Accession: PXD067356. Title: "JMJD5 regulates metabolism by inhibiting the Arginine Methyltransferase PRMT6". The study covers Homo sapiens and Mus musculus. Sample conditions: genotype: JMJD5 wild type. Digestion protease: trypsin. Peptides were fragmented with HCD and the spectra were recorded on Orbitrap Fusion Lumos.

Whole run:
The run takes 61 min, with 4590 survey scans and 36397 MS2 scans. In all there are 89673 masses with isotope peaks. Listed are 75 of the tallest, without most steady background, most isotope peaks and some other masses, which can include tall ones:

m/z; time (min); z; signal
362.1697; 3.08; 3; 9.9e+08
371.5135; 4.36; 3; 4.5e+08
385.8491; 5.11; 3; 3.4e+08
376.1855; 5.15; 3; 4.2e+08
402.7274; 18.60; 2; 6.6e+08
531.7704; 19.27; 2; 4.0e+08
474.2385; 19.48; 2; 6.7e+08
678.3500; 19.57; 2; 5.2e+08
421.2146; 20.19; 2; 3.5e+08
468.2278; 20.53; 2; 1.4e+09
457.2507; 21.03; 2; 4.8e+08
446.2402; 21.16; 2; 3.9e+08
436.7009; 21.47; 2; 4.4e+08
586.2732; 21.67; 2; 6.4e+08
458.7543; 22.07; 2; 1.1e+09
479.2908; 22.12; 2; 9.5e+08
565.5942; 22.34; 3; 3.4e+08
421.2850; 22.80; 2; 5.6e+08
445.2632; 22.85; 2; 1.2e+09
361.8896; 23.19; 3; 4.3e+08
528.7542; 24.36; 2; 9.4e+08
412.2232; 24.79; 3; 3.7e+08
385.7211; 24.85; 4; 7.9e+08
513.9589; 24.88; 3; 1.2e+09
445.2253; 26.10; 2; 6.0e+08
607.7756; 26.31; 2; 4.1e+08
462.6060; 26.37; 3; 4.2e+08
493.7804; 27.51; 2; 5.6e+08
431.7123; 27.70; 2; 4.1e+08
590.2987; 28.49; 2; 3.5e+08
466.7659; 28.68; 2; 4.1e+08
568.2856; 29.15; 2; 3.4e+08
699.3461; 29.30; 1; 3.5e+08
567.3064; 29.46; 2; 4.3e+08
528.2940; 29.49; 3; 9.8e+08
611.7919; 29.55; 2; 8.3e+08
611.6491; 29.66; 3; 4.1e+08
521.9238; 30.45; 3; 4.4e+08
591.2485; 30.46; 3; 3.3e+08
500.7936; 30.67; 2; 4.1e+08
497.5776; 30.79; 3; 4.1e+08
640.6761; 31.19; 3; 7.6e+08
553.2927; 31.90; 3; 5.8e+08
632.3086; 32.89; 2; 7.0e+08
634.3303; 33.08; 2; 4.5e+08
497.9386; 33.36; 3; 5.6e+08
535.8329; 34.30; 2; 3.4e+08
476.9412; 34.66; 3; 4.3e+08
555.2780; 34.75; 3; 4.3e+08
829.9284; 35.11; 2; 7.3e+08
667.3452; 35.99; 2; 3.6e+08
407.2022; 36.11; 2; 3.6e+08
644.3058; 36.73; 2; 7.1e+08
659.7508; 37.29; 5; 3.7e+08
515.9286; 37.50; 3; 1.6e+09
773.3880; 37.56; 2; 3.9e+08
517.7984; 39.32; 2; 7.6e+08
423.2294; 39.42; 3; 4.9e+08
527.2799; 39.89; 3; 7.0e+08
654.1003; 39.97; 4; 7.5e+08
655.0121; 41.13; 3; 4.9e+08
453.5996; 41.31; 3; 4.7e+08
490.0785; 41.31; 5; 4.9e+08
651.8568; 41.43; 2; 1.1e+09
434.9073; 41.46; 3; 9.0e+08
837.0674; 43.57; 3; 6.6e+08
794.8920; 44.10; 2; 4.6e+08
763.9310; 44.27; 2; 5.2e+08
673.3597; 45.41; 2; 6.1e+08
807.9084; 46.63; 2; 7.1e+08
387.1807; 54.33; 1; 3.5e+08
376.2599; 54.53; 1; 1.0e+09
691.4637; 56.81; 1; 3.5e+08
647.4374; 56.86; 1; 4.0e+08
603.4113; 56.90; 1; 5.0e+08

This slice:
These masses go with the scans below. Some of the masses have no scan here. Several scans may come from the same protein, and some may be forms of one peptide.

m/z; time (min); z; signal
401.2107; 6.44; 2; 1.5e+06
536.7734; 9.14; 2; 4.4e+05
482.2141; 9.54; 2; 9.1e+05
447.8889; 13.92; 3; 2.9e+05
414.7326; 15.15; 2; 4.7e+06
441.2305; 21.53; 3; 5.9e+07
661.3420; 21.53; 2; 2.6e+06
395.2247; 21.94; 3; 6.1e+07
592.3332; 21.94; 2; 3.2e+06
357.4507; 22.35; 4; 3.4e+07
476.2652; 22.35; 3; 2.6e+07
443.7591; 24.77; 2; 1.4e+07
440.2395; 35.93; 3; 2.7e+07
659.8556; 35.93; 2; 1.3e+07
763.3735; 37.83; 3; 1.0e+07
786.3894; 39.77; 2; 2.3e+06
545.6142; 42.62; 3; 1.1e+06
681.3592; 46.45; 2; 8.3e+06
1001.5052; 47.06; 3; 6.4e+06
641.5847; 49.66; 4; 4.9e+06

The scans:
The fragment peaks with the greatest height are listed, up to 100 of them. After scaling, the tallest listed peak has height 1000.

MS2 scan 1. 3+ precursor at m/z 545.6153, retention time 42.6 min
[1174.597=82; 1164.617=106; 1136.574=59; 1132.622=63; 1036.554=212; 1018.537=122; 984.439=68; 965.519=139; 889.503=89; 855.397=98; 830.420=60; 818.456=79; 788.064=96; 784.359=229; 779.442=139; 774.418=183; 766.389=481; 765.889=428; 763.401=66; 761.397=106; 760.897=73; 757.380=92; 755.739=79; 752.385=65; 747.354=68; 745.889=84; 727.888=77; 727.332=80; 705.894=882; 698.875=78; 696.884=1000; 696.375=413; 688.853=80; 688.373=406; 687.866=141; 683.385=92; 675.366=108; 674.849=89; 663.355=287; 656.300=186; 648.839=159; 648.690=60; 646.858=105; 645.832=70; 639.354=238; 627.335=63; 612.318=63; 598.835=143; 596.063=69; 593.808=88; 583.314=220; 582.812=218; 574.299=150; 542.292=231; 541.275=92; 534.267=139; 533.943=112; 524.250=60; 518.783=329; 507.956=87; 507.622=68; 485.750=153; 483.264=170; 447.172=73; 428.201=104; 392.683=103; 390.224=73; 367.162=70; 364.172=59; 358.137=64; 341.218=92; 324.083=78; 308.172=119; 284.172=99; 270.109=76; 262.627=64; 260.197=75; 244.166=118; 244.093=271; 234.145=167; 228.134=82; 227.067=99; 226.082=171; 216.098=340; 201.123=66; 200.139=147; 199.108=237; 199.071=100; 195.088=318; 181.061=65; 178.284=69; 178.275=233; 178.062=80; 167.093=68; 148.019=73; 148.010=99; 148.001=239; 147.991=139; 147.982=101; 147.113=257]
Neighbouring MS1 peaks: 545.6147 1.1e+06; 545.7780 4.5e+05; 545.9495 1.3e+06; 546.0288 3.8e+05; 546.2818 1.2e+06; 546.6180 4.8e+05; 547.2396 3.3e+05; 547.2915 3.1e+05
Putative IDs:
- NENLQAWFREISK (prob. 99%)
From: WASH complex subunit 5 (WASHC5, Q12768)
Annotation: 147.113 y1; 216.098 a2; 226.082 b2-18; 227.067 b2-17; 234.145 y2; 244.093 b2; 358.137 b3; 390.224 y6(2+); 483.264 y7(2+); 518.783 y8(2+); 574.299 y9-17(2+); 582.812 y9(2+); 583.314 y9(2+) iso1; 639.354 y10(2+); 687.866 y11-17(2+); 696.375 y11(2+); 752.385 y12-17(2+); 760.897 y12(2+); 761.397 y12(2+) iso1; 779.442 y6; 965.519 y7; 1036.554 y8; 1164.617 y9

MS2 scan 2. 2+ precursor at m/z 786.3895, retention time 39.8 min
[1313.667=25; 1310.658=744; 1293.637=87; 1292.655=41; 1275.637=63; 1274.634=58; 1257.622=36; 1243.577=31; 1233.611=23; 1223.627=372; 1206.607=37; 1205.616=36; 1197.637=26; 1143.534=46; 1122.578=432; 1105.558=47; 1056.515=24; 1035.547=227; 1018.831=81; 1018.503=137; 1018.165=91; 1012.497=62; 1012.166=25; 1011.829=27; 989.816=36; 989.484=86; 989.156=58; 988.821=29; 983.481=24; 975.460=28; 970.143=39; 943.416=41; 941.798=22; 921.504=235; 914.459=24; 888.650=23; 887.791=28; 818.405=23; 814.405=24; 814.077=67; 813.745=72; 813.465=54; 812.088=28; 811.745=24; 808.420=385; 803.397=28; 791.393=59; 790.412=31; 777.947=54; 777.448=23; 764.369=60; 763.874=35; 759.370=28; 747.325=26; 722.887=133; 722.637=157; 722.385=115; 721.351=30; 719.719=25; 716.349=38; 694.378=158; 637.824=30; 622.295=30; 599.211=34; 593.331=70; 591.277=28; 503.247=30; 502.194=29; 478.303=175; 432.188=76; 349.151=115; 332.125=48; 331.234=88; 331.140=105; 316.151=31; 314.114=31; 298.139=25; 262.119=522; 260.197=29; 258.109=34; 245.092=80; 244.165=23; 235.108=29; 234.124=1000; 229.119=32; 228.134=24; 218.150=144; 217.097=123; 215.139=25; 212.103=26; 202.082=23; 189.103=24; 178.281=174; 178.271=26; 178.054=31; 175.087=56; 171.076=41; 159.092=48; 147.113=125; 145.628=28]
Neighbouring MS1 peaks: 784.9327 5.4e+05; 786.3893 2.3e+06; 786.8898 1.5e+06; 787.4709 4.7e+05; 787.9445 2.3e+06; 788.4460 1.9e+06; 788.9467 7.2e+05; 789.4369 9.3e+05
Putative IDs:
- NFSTSNLNTDFLAK (prob. 99%)
From: Mdm2-binding protein (MTBP, Q96DY7)
Annotation: 147.113 y1; 202.082 internal-SN; 217.097 internal-FS-18; 218.150 y2; 228.134 internal-NL; 234.124 a2; 235.108 internal-FS; 245.092 b2-17; 262.119 b2; 331.140 b3-18; 331.234 y3; 332.125 b3-17; 349.151 b3; 432.188 b4-18; 478.303 y4; 593.331 y5; 694.378 y6; 747.325 b7-17; 790.412 y7-18; 791.393 y7-17; 808.420 y7; 921.504 y8; 1035.547 y9; 1105.558 y10-17; 1122.578 y10; 1205.616 y11-18; 1206.607 y11-17; 1223.627 y11; 1292.655 y12-18; 1293.637 y12-17; 1310.658 y12

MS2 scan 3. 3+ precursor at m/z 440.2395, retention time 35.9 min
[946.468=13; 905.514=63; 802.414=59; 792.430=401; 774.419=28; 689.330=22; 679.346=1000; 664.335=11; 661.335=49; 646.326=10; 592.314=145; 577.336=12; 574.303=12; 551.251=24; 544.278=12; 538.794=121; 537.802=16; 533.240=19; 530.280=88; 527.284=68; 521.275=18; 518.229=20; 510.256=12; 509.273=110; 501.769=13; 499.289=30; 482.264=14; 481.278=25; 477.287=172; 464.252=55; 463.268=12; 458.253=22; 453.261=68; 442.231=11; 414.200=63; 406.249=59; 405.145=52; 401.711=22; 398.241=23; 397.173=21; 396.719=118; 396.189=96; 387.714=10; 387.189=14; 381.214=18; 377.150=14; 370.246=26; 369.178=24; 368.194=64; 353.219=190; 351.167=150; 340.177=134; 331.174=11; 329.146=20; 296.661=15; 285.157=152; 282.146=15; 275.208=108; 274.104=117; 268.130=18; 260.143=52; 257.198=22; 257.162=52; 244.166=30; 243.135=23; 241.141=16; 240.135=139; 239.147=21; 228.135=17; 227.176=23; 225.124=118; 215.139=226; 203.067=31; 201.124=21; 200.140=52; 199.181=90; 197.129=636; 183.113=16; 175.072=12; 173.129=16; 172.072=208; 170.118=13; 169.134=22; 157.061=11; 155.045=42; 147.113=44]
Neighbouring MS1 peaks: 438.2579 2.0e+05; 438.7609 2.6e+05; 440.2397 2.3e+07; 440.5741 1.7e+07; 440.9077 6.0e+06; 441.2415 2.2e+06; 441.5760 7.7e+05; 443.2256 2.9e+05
Putative IDs:
- EIGNIISDAMKK (prob. 99%)
From: 60 kDa heat shock protein, mitochondrial (HSPD1, P10809)
Annotation: 147.113 y1; 172.072 internal-GN; 173.129 internal-IS-28; 175.072 internal-SD-28; 183.113 internal-IS-18; 199.181 internal-II-28; 200.140 internal-NI-28; 201.124 internal-IS; 203.067 internal-SD; 215.139 a2; 225.124 b2-18; 227.176 internal-II; 228.135 internal-NI; 239.147 y4(2+); 243.135 b2; 257.198 y2-18; 260.143 internal-MK; 274.104 internal-SDA; 275.208 y2; 282.146 b3-18; 285.157 internal-IGN; 296.661 y5(2+); 331.174 y6-18(2+); 340.177 y6(2+); 387.189 internal-ISDA; 387.714 y7-18(2+); 396.189 b4-18; 396.719 y7(2+); 397.173 b4-17; 398.241 internal-IGNI; 405.145 internal-SDAM; 406.249 y3; 414.200 b4; 453.261 y8(2+); 477.287 y4; 499.289 a5; 501.769 y9-17(2+); 509.273 b5-18; 510.256 b5-17; 527.284 b5; 530.280 y10-17(2+); 538.794 y10(2+); 574.303 y5-18; 592.314 y5; 661.335 y6-18; 679.346 y6; 774.419 y7-18; 792.430 y7; 905.514 y8

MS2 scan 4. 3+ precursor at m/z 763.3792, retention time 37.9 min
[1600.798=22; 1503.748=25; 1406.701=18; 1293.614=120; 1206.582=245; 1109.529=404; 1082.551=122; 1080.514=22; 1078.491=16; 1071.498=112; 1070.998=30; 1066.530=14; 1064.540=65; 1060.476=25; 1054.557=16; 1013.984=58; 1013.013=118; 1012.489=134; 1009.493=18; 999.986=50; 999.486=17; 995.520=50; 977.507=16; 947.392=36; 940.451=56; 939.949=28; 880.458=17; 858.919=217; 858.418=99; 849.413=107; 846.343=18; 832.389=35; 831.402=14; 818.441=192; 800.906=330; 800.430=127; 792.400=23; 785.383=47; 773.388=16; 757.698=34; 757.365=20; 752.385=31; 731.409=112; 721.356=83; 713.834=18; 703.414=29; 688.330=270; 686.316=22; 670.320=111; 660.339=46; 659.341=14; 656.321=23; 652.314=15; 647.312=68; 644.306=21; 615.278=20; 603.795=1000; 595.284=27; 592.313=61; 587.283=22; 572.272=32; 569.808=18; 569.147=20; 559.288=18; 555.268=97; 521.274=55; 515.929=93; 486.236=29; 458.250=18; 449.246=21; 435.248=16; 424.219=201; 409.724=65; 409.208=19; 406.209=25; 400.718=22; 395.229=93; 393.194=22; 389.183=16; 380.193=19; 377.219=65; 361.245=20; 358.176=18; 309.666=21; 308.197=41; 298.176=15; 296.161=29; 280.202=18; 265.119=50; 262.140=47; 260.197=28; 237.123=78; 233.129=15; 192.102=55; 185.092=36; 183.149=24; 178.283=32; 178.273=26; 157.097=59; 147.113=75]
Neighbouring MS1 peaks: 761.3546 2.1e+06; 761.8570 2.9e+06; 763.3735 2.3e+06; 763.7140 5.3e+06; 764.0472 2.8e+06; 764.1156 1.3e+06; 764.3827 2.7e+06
Putative IDs:
- YTPPTQPPISPPYQEAC(+57.02)TLK (prob. 99%)
From: tRNA (cytidine(32)/guanosine(34)-2'-O)-methyltransferase (FTSJ1, Q9UET6)
Annotation: 147.113 y1; 157.097 internal-SP-28; 185.092 internal-SP; 237.123 a2; 260.197 y2; 265.119 b2; 296.161 internal-TPP; 298.176 internal-PIS; 308.197 internal-PPI; 358.176 internal-PPY; 361.245 y3; 389.183 internal-PYQ; 395.229 internal-PPIS; 424.219 internal-PPTQ; 486.236 internal-PPYQ; 521.274 y4; 555.268 y9(2+); 592.313 y5; 595.284 y10-17(2+); 603.795 y10(2+); 615.278 internal-PPYQE; 647.312 y11(2+); 660.339 a6; 670.320 b6-18; 686.316 internal-PPYQEA; 688.330 b6; 721.356 y6; 752.385 y13(2+); 757.698 parent-17(3+); 785.383 b7; 792.400 y14-17(2+); 800.906 y14(2+); 831.402 y7-18; 832.389 y7-17; 849.413 y7; 977.507 b9-18; 995.520 b9; 1054.557 a10; 1064.540 b10-18; 1082.551 b10; 1109.529 y9; 1206.582 y10; 1293.614 y11; 1406.701 y12; 1503.748 y13; 1600.798 y14

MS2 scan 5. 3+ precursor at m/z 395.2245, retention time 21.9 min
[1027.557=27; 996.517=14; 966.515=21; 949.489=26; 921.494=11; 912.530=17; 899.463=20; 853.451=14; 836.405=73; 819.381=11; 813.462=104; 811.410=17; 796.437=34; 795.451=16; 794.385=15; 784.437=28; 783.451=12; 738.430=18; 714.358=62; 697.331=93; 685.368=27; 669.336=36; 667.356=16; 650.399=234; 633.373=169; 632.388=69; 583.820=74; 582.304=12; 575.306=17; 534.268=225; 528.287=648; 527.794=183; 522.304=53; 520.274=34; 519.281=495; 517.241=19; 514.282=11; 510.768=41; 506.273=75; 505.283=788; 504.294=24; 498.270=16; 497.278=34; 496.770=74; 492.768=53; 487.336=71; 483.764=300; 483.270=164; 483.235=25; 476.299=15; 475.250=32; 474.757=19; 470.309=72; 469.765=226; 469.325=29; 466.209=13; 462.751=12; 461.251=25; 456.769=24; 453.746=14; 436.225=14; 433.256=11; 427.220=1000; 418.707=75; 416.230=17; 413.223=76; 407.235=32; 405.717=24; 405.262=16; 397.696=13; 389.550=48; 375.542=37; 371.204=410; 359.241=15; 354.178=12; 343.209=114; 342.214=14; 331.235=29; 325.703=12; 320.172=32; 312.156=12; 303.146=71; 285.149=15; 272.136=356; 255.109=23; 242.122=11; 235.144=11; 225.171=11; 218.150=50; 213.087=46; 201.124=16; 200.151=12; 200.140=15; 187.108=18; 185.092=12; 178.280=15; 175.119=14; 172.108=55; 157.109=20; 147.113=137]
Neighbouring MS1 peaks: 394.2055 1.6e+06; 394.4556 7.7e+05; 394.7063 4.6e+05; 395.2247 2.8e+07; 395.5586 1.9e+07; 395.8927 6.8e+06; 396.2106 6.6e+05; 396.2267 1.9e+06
Putative IDs:
- RDVYYRLAK (prob. 99%)
From: tRNA (cytidine(32)/guanosine(34)-2'-O)-methyltransferase (FTSJ1, Q9UET6)
Annotation: 147.113 y1; 200.140 y2-18; 201.124 y2-17; 218.150 y2; 255.109 b2-17; 272.136 b2; 320.172 internal-YR; 325.703 y5(2+); 331.235 y3; 343.209 a3; 354.178 b3-17; 371.204 b3; 389.550 parent-17(3+); 407.235 y6(2+); 418.707 b6-17(2+); 427.220 b6(2+); 433.256 internal-YRL; 456.769 y7(2+); 469.325 y4-18; 470.309 y4-17; 474.757 b7-18(2+); 475.250 b7-17(2+); 483.235 internal-YYR; 483.764 b7(2+); 487.336 y4; 504.294 internal-YRLA; 506.273 a4; 510.768 b8-17(2+); 514.282 y8(2+); 517.241 b4-17; 519.281 b8(2+); 534.268 b4; 582.304 internal-VYYR; 633.373 y5-17; 650.399 y5; 669.336 a5; 697.331 b5; 796.437 y6-17; 813.462 y6; 836.405 b6-17; 912.530 y7; 949.489 b7-17; 966.515 b7; 1027.557 y8

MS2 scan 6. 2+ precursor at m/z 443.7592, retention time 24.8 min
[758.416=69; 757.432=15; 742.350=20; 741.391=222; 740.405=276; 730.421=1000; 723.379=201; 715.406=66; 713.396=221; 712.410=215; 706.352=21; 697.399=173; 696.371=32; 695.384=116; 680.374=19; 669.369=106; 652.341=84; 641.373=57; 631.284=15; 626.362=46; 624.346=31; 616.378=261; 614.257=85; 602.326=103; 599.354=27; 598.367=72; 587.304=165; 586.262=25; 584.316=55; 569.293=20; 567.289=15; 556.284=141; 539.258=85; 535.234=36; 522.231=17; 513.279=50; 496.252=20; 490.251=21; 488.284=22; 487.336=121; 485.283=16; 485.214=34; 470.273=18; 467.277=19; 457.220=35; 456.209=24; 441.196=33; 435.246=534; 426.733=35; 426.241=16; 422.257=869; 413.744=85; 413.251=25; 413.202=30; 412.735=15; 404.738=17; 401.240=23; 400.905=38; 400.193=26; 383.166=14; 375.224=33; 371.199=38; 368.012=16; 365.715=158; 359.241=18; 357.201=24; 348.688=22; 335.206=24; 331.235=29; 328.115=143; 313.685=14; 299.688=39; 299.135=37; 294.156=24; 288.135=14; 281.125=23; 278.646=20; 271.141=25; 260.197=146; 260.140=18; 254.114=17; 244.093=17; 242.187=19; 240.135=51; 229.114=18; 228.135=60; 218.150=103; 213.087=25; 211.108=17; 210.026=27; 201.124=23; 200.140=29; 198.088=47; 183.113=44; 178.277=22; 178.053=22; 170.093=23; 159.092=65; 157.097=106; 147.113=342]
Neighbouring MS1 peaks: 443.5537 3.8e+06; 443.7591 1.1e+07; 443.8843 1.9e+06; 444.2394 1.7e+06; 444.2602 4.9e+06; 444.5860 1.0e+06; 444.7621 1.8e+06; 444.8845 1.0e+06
Putative IDs:
- (+43.01)-LNERLAK (prob. 90%)
From: 60 kDa heat shock protein, mitochondrial (HSPD1, P10809)
Annotation: 147.113 y1; 157.097 b1; 200.140 y2-18; 201.124 y2-17; 218.150 y2; 244.093 internal-NE; 254.114 b2-17; 271.141 b2; 278.646 b4(2+); 299.688 y5-18(2+); 331.235 y3; 357.201 y6-17(2+); 365.715 y6(2+); 400.193 internal-NER; 435.246 parent-17(2+); 470.273 internal-ERLA; 487.336 y4; 513.279 internal-NERL; 539.258 b4-17; 556.284 b4; 598.367 y5-18; 599.354 y5-17; 616.378 y5; 641.373 a5; 652.341 b5-17; 669.369 b5; 712.410 y6-18; 713.396 y6-17; 723.379 b6-17; 730.421 y6; 740.405 b6

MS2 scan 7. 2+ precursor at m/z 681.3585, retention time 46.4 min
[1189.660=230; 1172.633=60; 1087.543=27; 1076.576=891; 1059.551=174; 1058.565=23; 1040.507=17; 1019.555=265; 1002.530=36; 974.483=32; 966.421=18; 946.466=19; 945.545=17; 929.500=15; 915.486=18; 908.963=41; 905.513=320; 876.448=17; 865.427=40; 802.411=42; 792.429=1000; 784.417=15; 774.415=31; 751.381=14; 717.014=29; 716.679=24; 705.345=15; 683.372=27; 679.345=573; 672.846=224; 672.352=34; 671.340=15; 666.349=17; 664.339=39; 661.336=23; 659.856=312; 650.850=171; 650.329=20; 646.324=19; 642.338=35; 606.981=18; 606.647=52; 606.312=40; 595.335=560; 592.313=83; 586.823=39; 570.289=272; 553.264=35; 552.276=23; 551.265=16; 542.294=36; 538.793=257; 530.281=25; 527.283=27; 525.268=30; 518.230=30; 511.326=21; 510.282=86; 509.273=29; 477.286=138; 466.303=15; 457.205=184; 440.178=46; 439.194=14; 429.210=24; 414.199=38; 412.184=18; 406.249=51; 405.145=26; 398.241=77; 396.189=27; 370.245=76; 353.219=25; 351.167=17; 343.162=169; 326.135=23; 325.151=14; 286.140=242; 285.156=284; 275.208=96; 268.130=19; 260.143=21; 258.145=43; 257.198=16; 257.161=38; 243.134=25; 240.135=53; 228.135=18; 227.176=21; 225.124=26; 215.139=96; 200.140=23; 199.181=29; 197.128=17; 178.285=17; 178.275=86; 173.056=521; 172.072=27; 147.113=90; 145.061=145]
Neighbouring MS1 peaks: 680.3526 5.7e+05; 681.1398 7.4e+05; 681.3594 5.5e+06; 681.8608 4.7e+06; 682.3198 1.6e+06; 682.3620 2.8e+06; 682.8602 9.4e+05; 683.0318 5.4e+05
Relative to scan 3, the neutral mass is about 43.01 Da heavier. Shared peaks include that scan's y2, y3, y4, y5, y6, y7, y8 and y10(2+). Shifted by that mass: that scan's b2 to 286.140, b4 to 457.205, b5 to 570.289.
Putative IDs:
- (+43.01)-EIGNIISDAMKK (prob. 90%)
From: 60 kDa heat shock protein, mitochondrial (HSPD1, P10809)
Annotation: 145.061 a1; 147.113 y1; 172.072 internal-GN; 173.056 b1; 199.181 internal-II-28; 200.140 internal-NI-28; 227.176 internal-II; 228.135 internal-NI; 257.198 y2-18; 258.145 a2; 260.143 internal-MK; 268.130 b2-18; 275.208 y2; 285.156 internal-IGN; 286.140 b2; 325.151 b3-18; 343.162 b3; 398.241 internal-IGNI; 405.145 internal-SDAM; 406.249 y3; 429.210 a4; 439.194 b4-18; 440.178 b4-17; 457.205 b4; 477.286 y4; 510.282 y9(2+); 530.281 y10-17(2+); 538.793 y10(2+); 542.294 a5; 552.276 b5-18; 553.264 b5-17; 570.289 b5; 586.823 y11-17(2+); 592.313 y5; 595.335 y11(2+); 661.336 y6-18; 666.349 b6-17; 672.352 parent-18(2+); 672.846 parent-17(2+); 679.345 y6; 683.372 b6; 774.415 y7-18; 792.429 y7; 905.513 y8; 1002.530 y9-17; 1019.555 y9; 1058.565 y10-18; 1059.551 y10-17; 1076.576 y10; 1172.633 y11-17; 1189.660 y11

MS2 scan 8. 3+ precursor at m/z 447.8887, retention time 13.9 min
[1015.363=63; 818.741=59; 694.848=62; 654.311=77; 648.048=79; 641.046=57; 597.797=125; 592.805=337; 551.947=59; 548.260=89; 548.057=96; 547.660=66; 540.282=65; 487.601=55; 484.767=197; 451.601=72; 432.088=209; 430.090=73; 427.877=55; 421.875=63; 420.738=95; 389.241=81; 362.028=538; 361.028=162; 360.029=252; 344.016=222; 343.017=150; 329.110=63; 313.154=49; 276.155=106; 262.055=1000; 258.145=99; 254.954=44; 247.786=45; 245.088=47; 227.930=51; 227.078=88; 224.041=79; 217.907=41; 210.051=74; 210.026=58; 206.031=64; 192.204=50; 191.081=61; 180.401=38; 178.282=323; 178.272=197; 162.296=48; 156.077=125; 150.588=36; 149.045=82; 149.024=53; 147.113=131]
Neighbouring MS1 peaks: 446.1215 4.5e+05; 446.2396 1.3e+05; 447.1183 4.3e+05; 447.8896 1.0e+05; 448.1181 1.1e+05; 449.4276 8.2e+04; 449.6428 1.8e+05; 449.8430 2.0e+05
Putative IDs: unassigned

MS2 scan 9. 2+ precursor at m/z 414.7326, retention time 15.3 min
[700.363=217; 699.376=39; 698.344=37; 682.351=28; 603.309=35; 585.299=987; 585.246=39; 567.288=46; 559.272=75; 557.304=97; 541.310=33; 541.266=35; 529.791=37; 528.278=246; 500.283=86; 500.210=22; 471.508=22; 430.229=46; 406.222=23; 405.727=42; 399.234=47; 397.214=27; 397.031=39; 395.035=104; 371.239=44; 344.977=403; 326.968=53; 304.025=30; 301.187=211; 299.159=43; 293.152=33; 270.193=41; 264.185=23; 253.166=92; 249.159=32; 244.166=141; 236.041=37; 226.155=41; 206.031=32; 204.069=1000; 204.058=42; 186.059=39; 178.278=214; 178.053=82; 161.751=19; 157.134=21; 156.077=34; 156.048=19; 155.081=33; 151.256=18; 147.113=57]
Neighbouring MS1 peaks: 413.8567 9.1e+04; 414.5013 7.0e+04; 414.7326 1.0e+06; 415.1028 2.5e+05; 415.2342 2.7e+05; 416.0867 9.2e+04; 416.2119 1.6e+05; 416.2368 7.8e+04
Putative IDs: no confident match

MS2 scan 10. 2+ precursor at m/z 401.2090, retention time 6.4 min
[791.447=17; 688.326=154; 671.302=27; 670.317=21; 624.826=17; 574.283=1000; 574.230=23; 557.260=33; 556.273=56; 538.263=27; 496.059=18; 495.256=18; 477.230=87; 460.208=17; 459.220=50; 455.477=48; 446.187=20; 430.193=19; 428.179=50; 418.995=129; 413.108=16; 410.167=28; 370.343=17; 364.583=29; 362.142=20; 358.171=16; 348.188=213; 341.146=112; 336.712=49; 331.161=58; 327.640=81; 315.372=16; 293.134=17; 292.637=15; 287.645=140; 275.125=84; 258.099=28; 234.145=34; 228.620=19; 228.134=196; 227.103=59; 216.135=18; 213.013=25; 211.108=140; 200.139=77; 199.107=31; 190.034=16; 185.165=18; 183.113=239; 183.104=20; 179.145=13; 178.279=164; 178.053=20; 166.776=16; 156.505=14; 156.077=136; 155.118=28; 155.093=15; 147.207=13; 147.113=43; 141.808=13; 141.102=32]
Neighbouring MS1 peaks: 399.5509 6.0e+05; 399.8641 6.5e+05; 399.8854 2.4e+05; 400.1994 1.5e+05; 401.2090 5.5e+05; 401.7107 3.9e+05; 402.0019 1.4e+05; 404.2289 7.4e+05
Putative IDs:
- INPENSK (prob. 99%)
From: Nuclear migration protein nudC (NUDC, Q9Y266)
Annotation: 147.113 y1; 199.107 internal-PE-28; 200.139 a2; 211.108 b2-17; 216.135 y2-18; 227.103 internal-PE; 228.134 b2; 234.145 y2; 287.645 y5(2+); 331.161 y3-17; 341.146 internal-NPE; 348.188 y3; 428.179 internal-PENS; 459.220 y4-18; 460.208 y4-17; 477.230 y4; 556.273 y5-18; 557.260 y5-17; 574.283 y5; 670.317 y6-18; 671.302 y6-17; 688.326 y6

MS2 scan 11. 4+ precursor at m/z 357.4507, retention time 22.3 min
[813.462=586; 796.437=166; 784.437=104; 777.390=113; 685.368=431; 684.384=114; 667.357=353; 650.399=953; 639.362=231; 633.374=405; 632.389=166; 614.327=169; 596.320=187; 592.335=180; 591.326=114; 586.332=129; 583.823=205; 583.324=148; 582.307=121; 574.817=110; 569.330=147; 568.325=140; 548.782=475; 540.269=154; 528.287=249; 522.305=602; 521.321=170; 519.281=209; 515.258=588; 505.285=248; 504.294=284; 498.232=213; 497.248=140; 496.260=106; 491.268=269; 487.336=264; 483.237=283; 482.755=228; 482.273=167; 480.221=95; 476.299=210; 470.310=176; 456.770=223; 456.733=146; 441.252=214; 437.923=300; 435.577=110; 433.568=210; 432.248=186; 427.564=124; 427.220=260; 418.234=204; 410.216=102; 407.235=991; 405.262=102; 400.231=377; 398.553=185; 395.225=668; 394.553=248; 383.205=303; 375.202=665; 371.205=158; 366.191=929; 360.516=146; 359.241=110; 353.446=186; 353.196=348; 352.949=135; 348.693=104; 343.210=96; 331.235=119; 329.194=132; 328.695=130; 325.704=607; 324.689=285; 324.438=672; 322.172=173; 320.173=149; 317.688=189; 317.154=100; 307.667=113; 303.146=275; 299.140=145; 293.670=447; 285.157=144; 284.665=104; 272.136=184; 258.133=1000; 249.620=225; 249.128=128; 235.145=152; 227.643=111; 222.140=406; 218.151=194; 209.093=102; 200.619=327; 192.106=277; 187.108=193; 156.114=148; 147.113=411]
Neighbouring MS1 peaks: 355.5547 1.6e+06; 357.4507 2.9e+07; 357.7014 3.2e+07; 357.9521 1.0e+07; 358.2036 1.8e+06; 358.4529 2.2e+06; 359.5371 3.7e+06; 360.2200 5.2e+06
Compared with scan 5, this peptide measures about 243.12 Da heavier. The peaks in common include scan 5's y2, y3, y4, y5, y5(2+), y6, y6(2+) and y7(2+). Shifted by that mass, divided by the ion's charge: that scan's b2 to 515.258 (b4 here), b3 to 614.327 (b5 here), b4 to 777.390 (b6 here), b6(2+) to 548.782 (b8(2+) here).
Putative IDs:
- DKRDVYYRLAK (prob. 99%)
From: tRNA (cytidine(32)/guanosine(34)-2'-O)-methyltransferase (FTSJ1, Q9UET6)
Annotation: 147.113 y1; 192.106 b3-17(2+); 200.619 b3(2+); 218.151 y2; 249.128 b4-18(2+); 249.620 b4-17(2+); 258.133 b4(2+); 272.136 internal-RD; 307.667 b5(2+); 320.173 internal-YR; 325.704 y5(2+); 328.695 y10(4+); 331.235 y3; 352.949 parent-18(4+); 353.196 parent-17(4+); 353.446 parent-17(4+) iso1; 366.191 b8(3+); 371.205 internal-RDV; 383.205 b3-17; 395.225 y9(3+); 400.231 b3; 407.235 y6(2+); 427.564 b10(3+); 437.923 y10(3+); 456.770 y7(2+); 470.310 y4-17; 483.237 internal-YYR; 487.336 y4; 497.248 b4-18; 498.232 b4-17; 504.294 internal-YRLA; 515.258 b4; 540.269 b8-17(2+); 548.782 b8(2+); 582.307 internal-VYYR; 583.324 y9-18(2+); 583.823 y9-17(2+); 586.332 a5; 592.335 y9(2+); 596.320 b5-18; 614.327 b5; 633.374 y5-17; 650.399 y5; 777.390 b6; 796.437 y6-17; 813.462 y6

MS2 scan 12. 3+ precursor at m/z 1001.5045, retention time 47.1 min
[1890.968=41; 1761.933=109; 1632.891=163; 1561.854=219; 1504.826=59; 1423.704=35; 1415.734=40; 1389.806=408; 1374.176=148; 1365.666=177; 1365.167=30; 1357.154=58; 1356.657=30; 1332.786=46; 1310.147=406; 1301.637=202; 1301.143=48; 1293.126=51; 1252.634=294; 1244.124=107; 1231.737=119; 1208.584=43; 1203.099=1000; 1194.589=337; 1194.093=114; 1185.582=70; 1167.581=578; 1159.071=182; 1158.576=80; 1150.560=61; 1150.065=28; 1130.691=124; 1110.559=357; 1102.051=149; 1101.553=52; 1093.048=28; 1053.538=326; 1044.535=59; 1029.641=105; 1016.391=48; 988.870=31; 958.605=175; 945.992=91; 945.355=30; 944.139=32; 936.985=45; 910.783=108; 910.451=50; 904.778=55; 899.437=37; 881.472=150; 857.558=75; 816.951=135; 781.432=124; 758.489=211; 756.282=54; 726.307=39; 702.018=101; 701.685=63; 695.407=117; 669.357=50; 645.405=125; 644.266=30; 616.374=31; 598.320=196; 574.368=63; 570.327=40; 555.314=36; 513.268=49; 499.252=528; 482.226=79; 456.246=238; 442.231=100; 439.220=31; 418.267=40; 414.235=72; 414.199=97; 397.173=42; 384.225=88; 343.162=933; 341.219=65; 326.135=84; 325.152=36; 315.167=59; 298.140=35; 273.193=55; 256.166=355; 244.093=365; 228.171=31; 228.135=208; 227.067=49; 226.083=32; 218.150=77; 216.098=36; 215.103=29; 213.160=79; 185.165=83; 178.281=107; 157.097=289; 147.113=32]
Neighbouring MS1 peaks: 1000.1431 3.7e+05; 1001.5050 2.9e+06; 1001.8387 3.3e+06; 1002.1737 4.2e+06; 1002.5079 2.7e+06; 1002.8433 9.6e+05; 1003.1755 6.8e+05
Putative IDs:
- (+43.01)-LVQDVANNTNEEAGDGTTTATVLARSIAK (prob. 80%)
From: 60 kDa heat shock protein, mitochondrial (HSPD1, P10809), if the peptide is right
Annotation: 147.113 y1; 157.097 b1; 185.165 internal-VL-28; 213.160 internal-VL; 215.103 internal-DV; 216.098 internal-NT; 218.150 y2; 228.135 internal-VQ; 228.171 a2; 244.093 internal-QD; 256.166 b2; 343.162 internal-VQD; 384.225 b3; 414.199 internal-QDVA; 418.267 y4; 442.231 internal-VQDV; 482.226 b4-17; 499.252 b4; 570.327 a5; 574.368 y5; 598.320 b5; 616.374 y12(2+); 645.405 y6; 669.357 b6; 695.407 y14(2+); 758.489 y7; 781.432 y16(2+); 816.951 y17(2+); 857.558 y8; 881.472 y18(2+); 936.985 y19-18(2+); 945.992 y19(2+); 958.605 y9; 1029.641 y10; 1044.535 y21-18(2+); 1053.538 y21(2+); 1101.553 y22-18(2+); 1102.051 y22-17(2+); 1110.559 y22(2+); 1130.691 y11; 1158.576 y23-18(2+); 1159.071 y23-17(2+); 1167.581 y23(2+); 1194.093 y24-18(2+); 1194.589 y24-17(2+); 1203.099 y24(2+); 1231.737 y12; 1244.124 y25-17(2+); 1252.634 y25(2+); 1293.126 b25(2+); 1301.143 y26-18(2+); 1301.637 y26-17(2+); 1310.147 y26(2+); 1332.786 y13; 1365.167 y27-18(2+); 1365.666 y27-17(2+); 1374.176 y27(2+); 1389.806 y14; 1423.704 y28(2+); 1504.826 y15; 1561.854 y16; 1632.891 y17; 1761.933 y18; 1890.968 y19

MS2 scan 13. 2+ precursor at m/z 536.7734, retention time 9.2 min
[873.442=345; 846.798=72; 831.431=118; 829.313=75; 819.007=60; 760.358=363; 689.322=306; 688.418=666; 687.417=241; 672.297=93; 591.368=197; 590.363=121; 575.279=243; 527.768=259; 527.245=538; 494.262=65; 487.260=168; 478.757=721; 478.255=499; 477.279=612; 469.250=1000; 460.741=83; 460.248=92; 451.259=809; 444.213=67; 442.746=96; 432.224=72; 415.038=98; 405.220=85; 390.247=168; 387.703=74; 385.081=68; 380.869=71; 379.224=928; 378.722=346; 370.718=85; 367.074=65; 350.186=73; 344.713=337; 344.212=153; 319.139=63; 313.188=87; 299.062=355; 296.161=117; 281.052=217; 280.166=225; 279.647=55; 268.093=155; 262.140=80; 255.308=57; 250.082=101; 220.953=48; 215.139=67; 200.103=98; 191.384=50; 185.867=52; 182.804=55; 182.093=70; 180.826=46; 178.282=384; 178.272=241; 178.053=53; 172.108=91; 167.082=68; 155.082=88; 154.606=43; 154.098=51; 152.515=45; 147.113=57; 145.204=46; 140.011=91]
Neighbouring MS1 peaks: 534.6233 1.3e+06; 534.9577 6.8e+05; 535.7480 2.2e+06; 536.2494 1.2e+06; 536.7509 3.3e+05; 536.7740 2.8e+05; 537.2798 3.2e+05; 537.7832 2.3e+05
Putative IDs:
- QALANANQDK (prob. 99%)
From: Bridge-like lipid transfer protein family member 3A (BLTP3A, Q6BDS2)
Annotation: 147.113 y1; 172.108 a2; 182.093 b2-18; 200.103 b2; 262.140 y2; 296.161 b3-17; 313.188 b3; 527.768 parent-18(2+); 575.279 y5; 672.297 y6-17; 689.322 y6; 760.358 y7; 873.442 y8

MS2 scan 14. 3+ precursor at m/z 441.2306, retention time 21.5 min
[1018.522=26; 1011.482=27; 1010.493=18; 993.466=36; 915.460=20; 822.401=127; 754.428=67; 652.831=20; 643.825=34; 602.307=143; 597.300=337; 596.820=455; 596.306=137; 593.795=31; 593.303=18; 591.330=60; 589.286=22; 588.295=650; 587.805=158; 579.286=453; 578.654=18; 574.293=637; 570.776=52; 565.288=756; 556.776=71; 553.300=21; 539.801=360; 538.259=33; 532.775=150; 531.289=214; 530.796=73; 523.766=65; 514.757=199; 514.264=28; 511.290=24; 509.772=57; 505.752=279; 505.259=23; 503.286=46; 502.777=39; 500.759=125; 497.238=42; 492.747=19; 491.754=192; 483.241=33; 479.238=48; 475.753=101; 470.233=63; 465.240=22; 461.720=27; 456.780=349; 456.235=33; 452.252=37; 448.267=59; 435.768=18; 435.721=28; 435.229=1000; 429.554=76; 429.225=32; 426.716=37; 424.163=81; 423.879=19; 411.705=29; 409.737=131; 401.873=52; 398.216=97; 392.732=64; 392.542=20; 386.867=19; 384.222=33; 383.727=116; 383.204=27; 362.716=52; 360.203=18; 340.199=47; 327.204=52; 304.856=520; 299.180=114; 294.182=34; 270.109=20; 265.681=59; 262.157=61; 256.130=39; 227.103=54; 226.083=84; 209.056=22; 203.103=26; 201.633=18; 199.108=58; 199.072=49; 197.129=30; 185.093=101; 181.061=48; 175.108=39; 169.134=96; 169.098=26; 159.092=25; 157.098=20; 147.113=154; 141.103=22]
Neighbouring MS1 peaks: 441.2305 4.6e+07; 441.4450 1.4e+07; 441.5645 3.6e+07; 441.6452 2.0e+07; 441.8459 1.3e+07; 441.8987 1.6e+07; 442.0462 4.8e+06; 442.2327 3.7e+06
Putative IDs:
- ENGWRARSAFK (prob. 99%)
From: tRNA (cytidine(32)/guanosine(34)-2'-O)-methyltransferase (FTSJ1, Q9UET6)
Annotation: 147.113 y1; 159.092 W immonium; 226.083 b2-18; 294.182 y2; 340.199 y6(2+); 360.203 y9(3+); 398.216 y10(3+); 409.737 y7-17(2+); 426.716 b7-18(2+); 435.229 parent-18(3+); 435.721 b7(2+); 452.252 y4; 470.233 b8-18(2+); 479.238 b8(2+); 502.777 y8-17(2+); 505.752 b9-18(2+); 511.290 y8(2+); 514.757 b9(2+); 530.796 y9-18(2+); 531.289 y9-17(2+); 539.801 y9(2+); 579.286 b10-18(2+); 588.295 b10(2+); 591.330 y5-17; 596.820 y10(2+); 1010.493 b9-18; 1011.482 b9-17

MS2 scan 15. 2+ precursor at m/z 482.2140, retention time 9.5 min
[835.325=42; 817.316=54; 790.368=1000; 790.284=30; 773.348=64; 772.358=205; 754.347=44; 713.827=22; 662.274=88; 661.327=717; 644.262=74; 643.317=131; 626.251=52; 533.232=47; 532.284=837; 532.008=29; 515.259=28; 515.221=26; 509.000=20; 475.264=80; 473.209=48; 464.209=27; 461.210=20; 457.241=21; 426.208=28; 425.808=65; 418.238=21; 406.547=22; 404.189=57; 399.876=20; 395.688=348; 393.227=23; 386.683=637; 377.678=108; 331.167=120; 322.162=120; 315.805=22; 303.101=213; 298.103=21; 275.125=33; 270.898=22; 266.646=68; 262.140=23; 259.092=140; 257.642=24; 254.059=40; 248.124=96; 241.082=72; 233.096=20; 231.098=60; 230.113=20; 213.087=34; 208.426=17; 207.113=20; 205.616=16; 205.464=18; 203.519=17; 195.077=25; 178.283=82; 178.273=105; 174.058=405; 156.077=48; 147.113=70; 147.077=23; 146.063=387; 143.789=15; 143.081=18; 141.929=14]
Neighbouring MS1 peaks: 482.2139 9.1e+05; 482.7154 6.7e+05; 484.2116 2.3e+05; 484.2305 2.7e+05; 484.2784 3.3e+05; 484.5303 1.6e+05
Putative IDs:
- (+42.01)-MEEGGRDK (prob. 99%)
From: 26S proteasome non-ATPase regulatory subunit 2 (PSMD2, Q13200)
Annotation: 146.063 a1; 147.113 y1; 174.058 b1; 231.098 internal-EE-28; 241.082 internal-EE-18; 257.642 y5-18(2+); 259.092 internal-EE; 262.140 y2; 266.646 y5(2+); 303.101 b2; 322.162 y6-18(2+); 331.167 y6(2+); 386.683 y7-18(2+); 395.688 y7(2+); 418.238 y3; 473.209 parent-18(2+); 475.264 y4; 515.259 y5-17; 532.284 y5; 643.317 y6-18; 661.327 y6; 772.358 y7-18; 773.348 y7-17; 790.368 y7; 817.316 b7

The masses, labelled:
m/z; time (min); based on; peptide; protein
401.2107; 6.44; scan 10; INPENSK; NUDC
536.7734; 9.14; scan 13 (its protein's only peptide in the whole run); QALANANQDK; BLTP3A (rests on one peptide)
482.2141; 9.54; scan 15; (+42.01)-MEEGGRDK; PSMD2
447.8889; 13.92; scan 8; unlabelled; -
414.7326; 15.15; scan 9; unlabelled; -
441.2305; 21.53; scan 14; ENGWRARSAFK; FTSJ1
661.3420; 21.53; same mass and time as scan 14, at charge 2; ENGWRARSAFK; FTSJ1
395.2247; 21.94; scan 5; RDVYYRLAK; FTSJ1
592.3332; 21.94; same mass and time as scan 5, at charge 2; RDVYYRLAK; FTSJ1
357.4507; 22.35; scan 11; DKRDVYYRLAK; FTSJ1
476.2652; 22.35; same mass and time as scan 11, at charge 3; DKRDVYYRLAK; FTSJ1
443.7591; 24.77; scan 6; (+43.01)-LNERLAK; HSPD1
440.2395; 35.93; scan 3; EIGNIISDAMKK; HSPD1
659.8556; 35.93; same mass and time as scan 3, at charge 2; EIGNIISDAMKK; HSPD1
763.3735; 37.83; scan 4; YTPPTQPPISPPYQEAC(+57.02)TLK; FTSJ1
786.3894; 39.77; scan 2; NFSTSNLNTDFLAK; MTBP
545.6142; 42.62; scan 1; NENLQAWFREISK; WASHC5
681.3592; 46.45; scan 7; (+43.01)-EIGNIISDAMKK; HSPD1
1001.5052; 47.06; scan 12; (+43.01)-LVQDVANNTNEEAGDGTTTATVLARSIAK (uncertain); HSPD1, if the peptide is right
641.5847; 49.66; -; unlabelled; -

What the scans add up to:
- Scans 3, 6 and 7: 2 peptides of 60 kDa heat shock protein, mitochondrial (HSPD1, P10809). These scans cover residues 181-192 and 390-396 of its 573 residues. Scan 12 may belong here too.
- Scans 4, 5, 11 and 14: 4 peptides of tRNA (cytidine(32)/guanosine(34)-2'-O)-methyltransferase (FTSJ1, Q9UET6). These scans cover residues 7-28 and 262-281 of its 329 residues.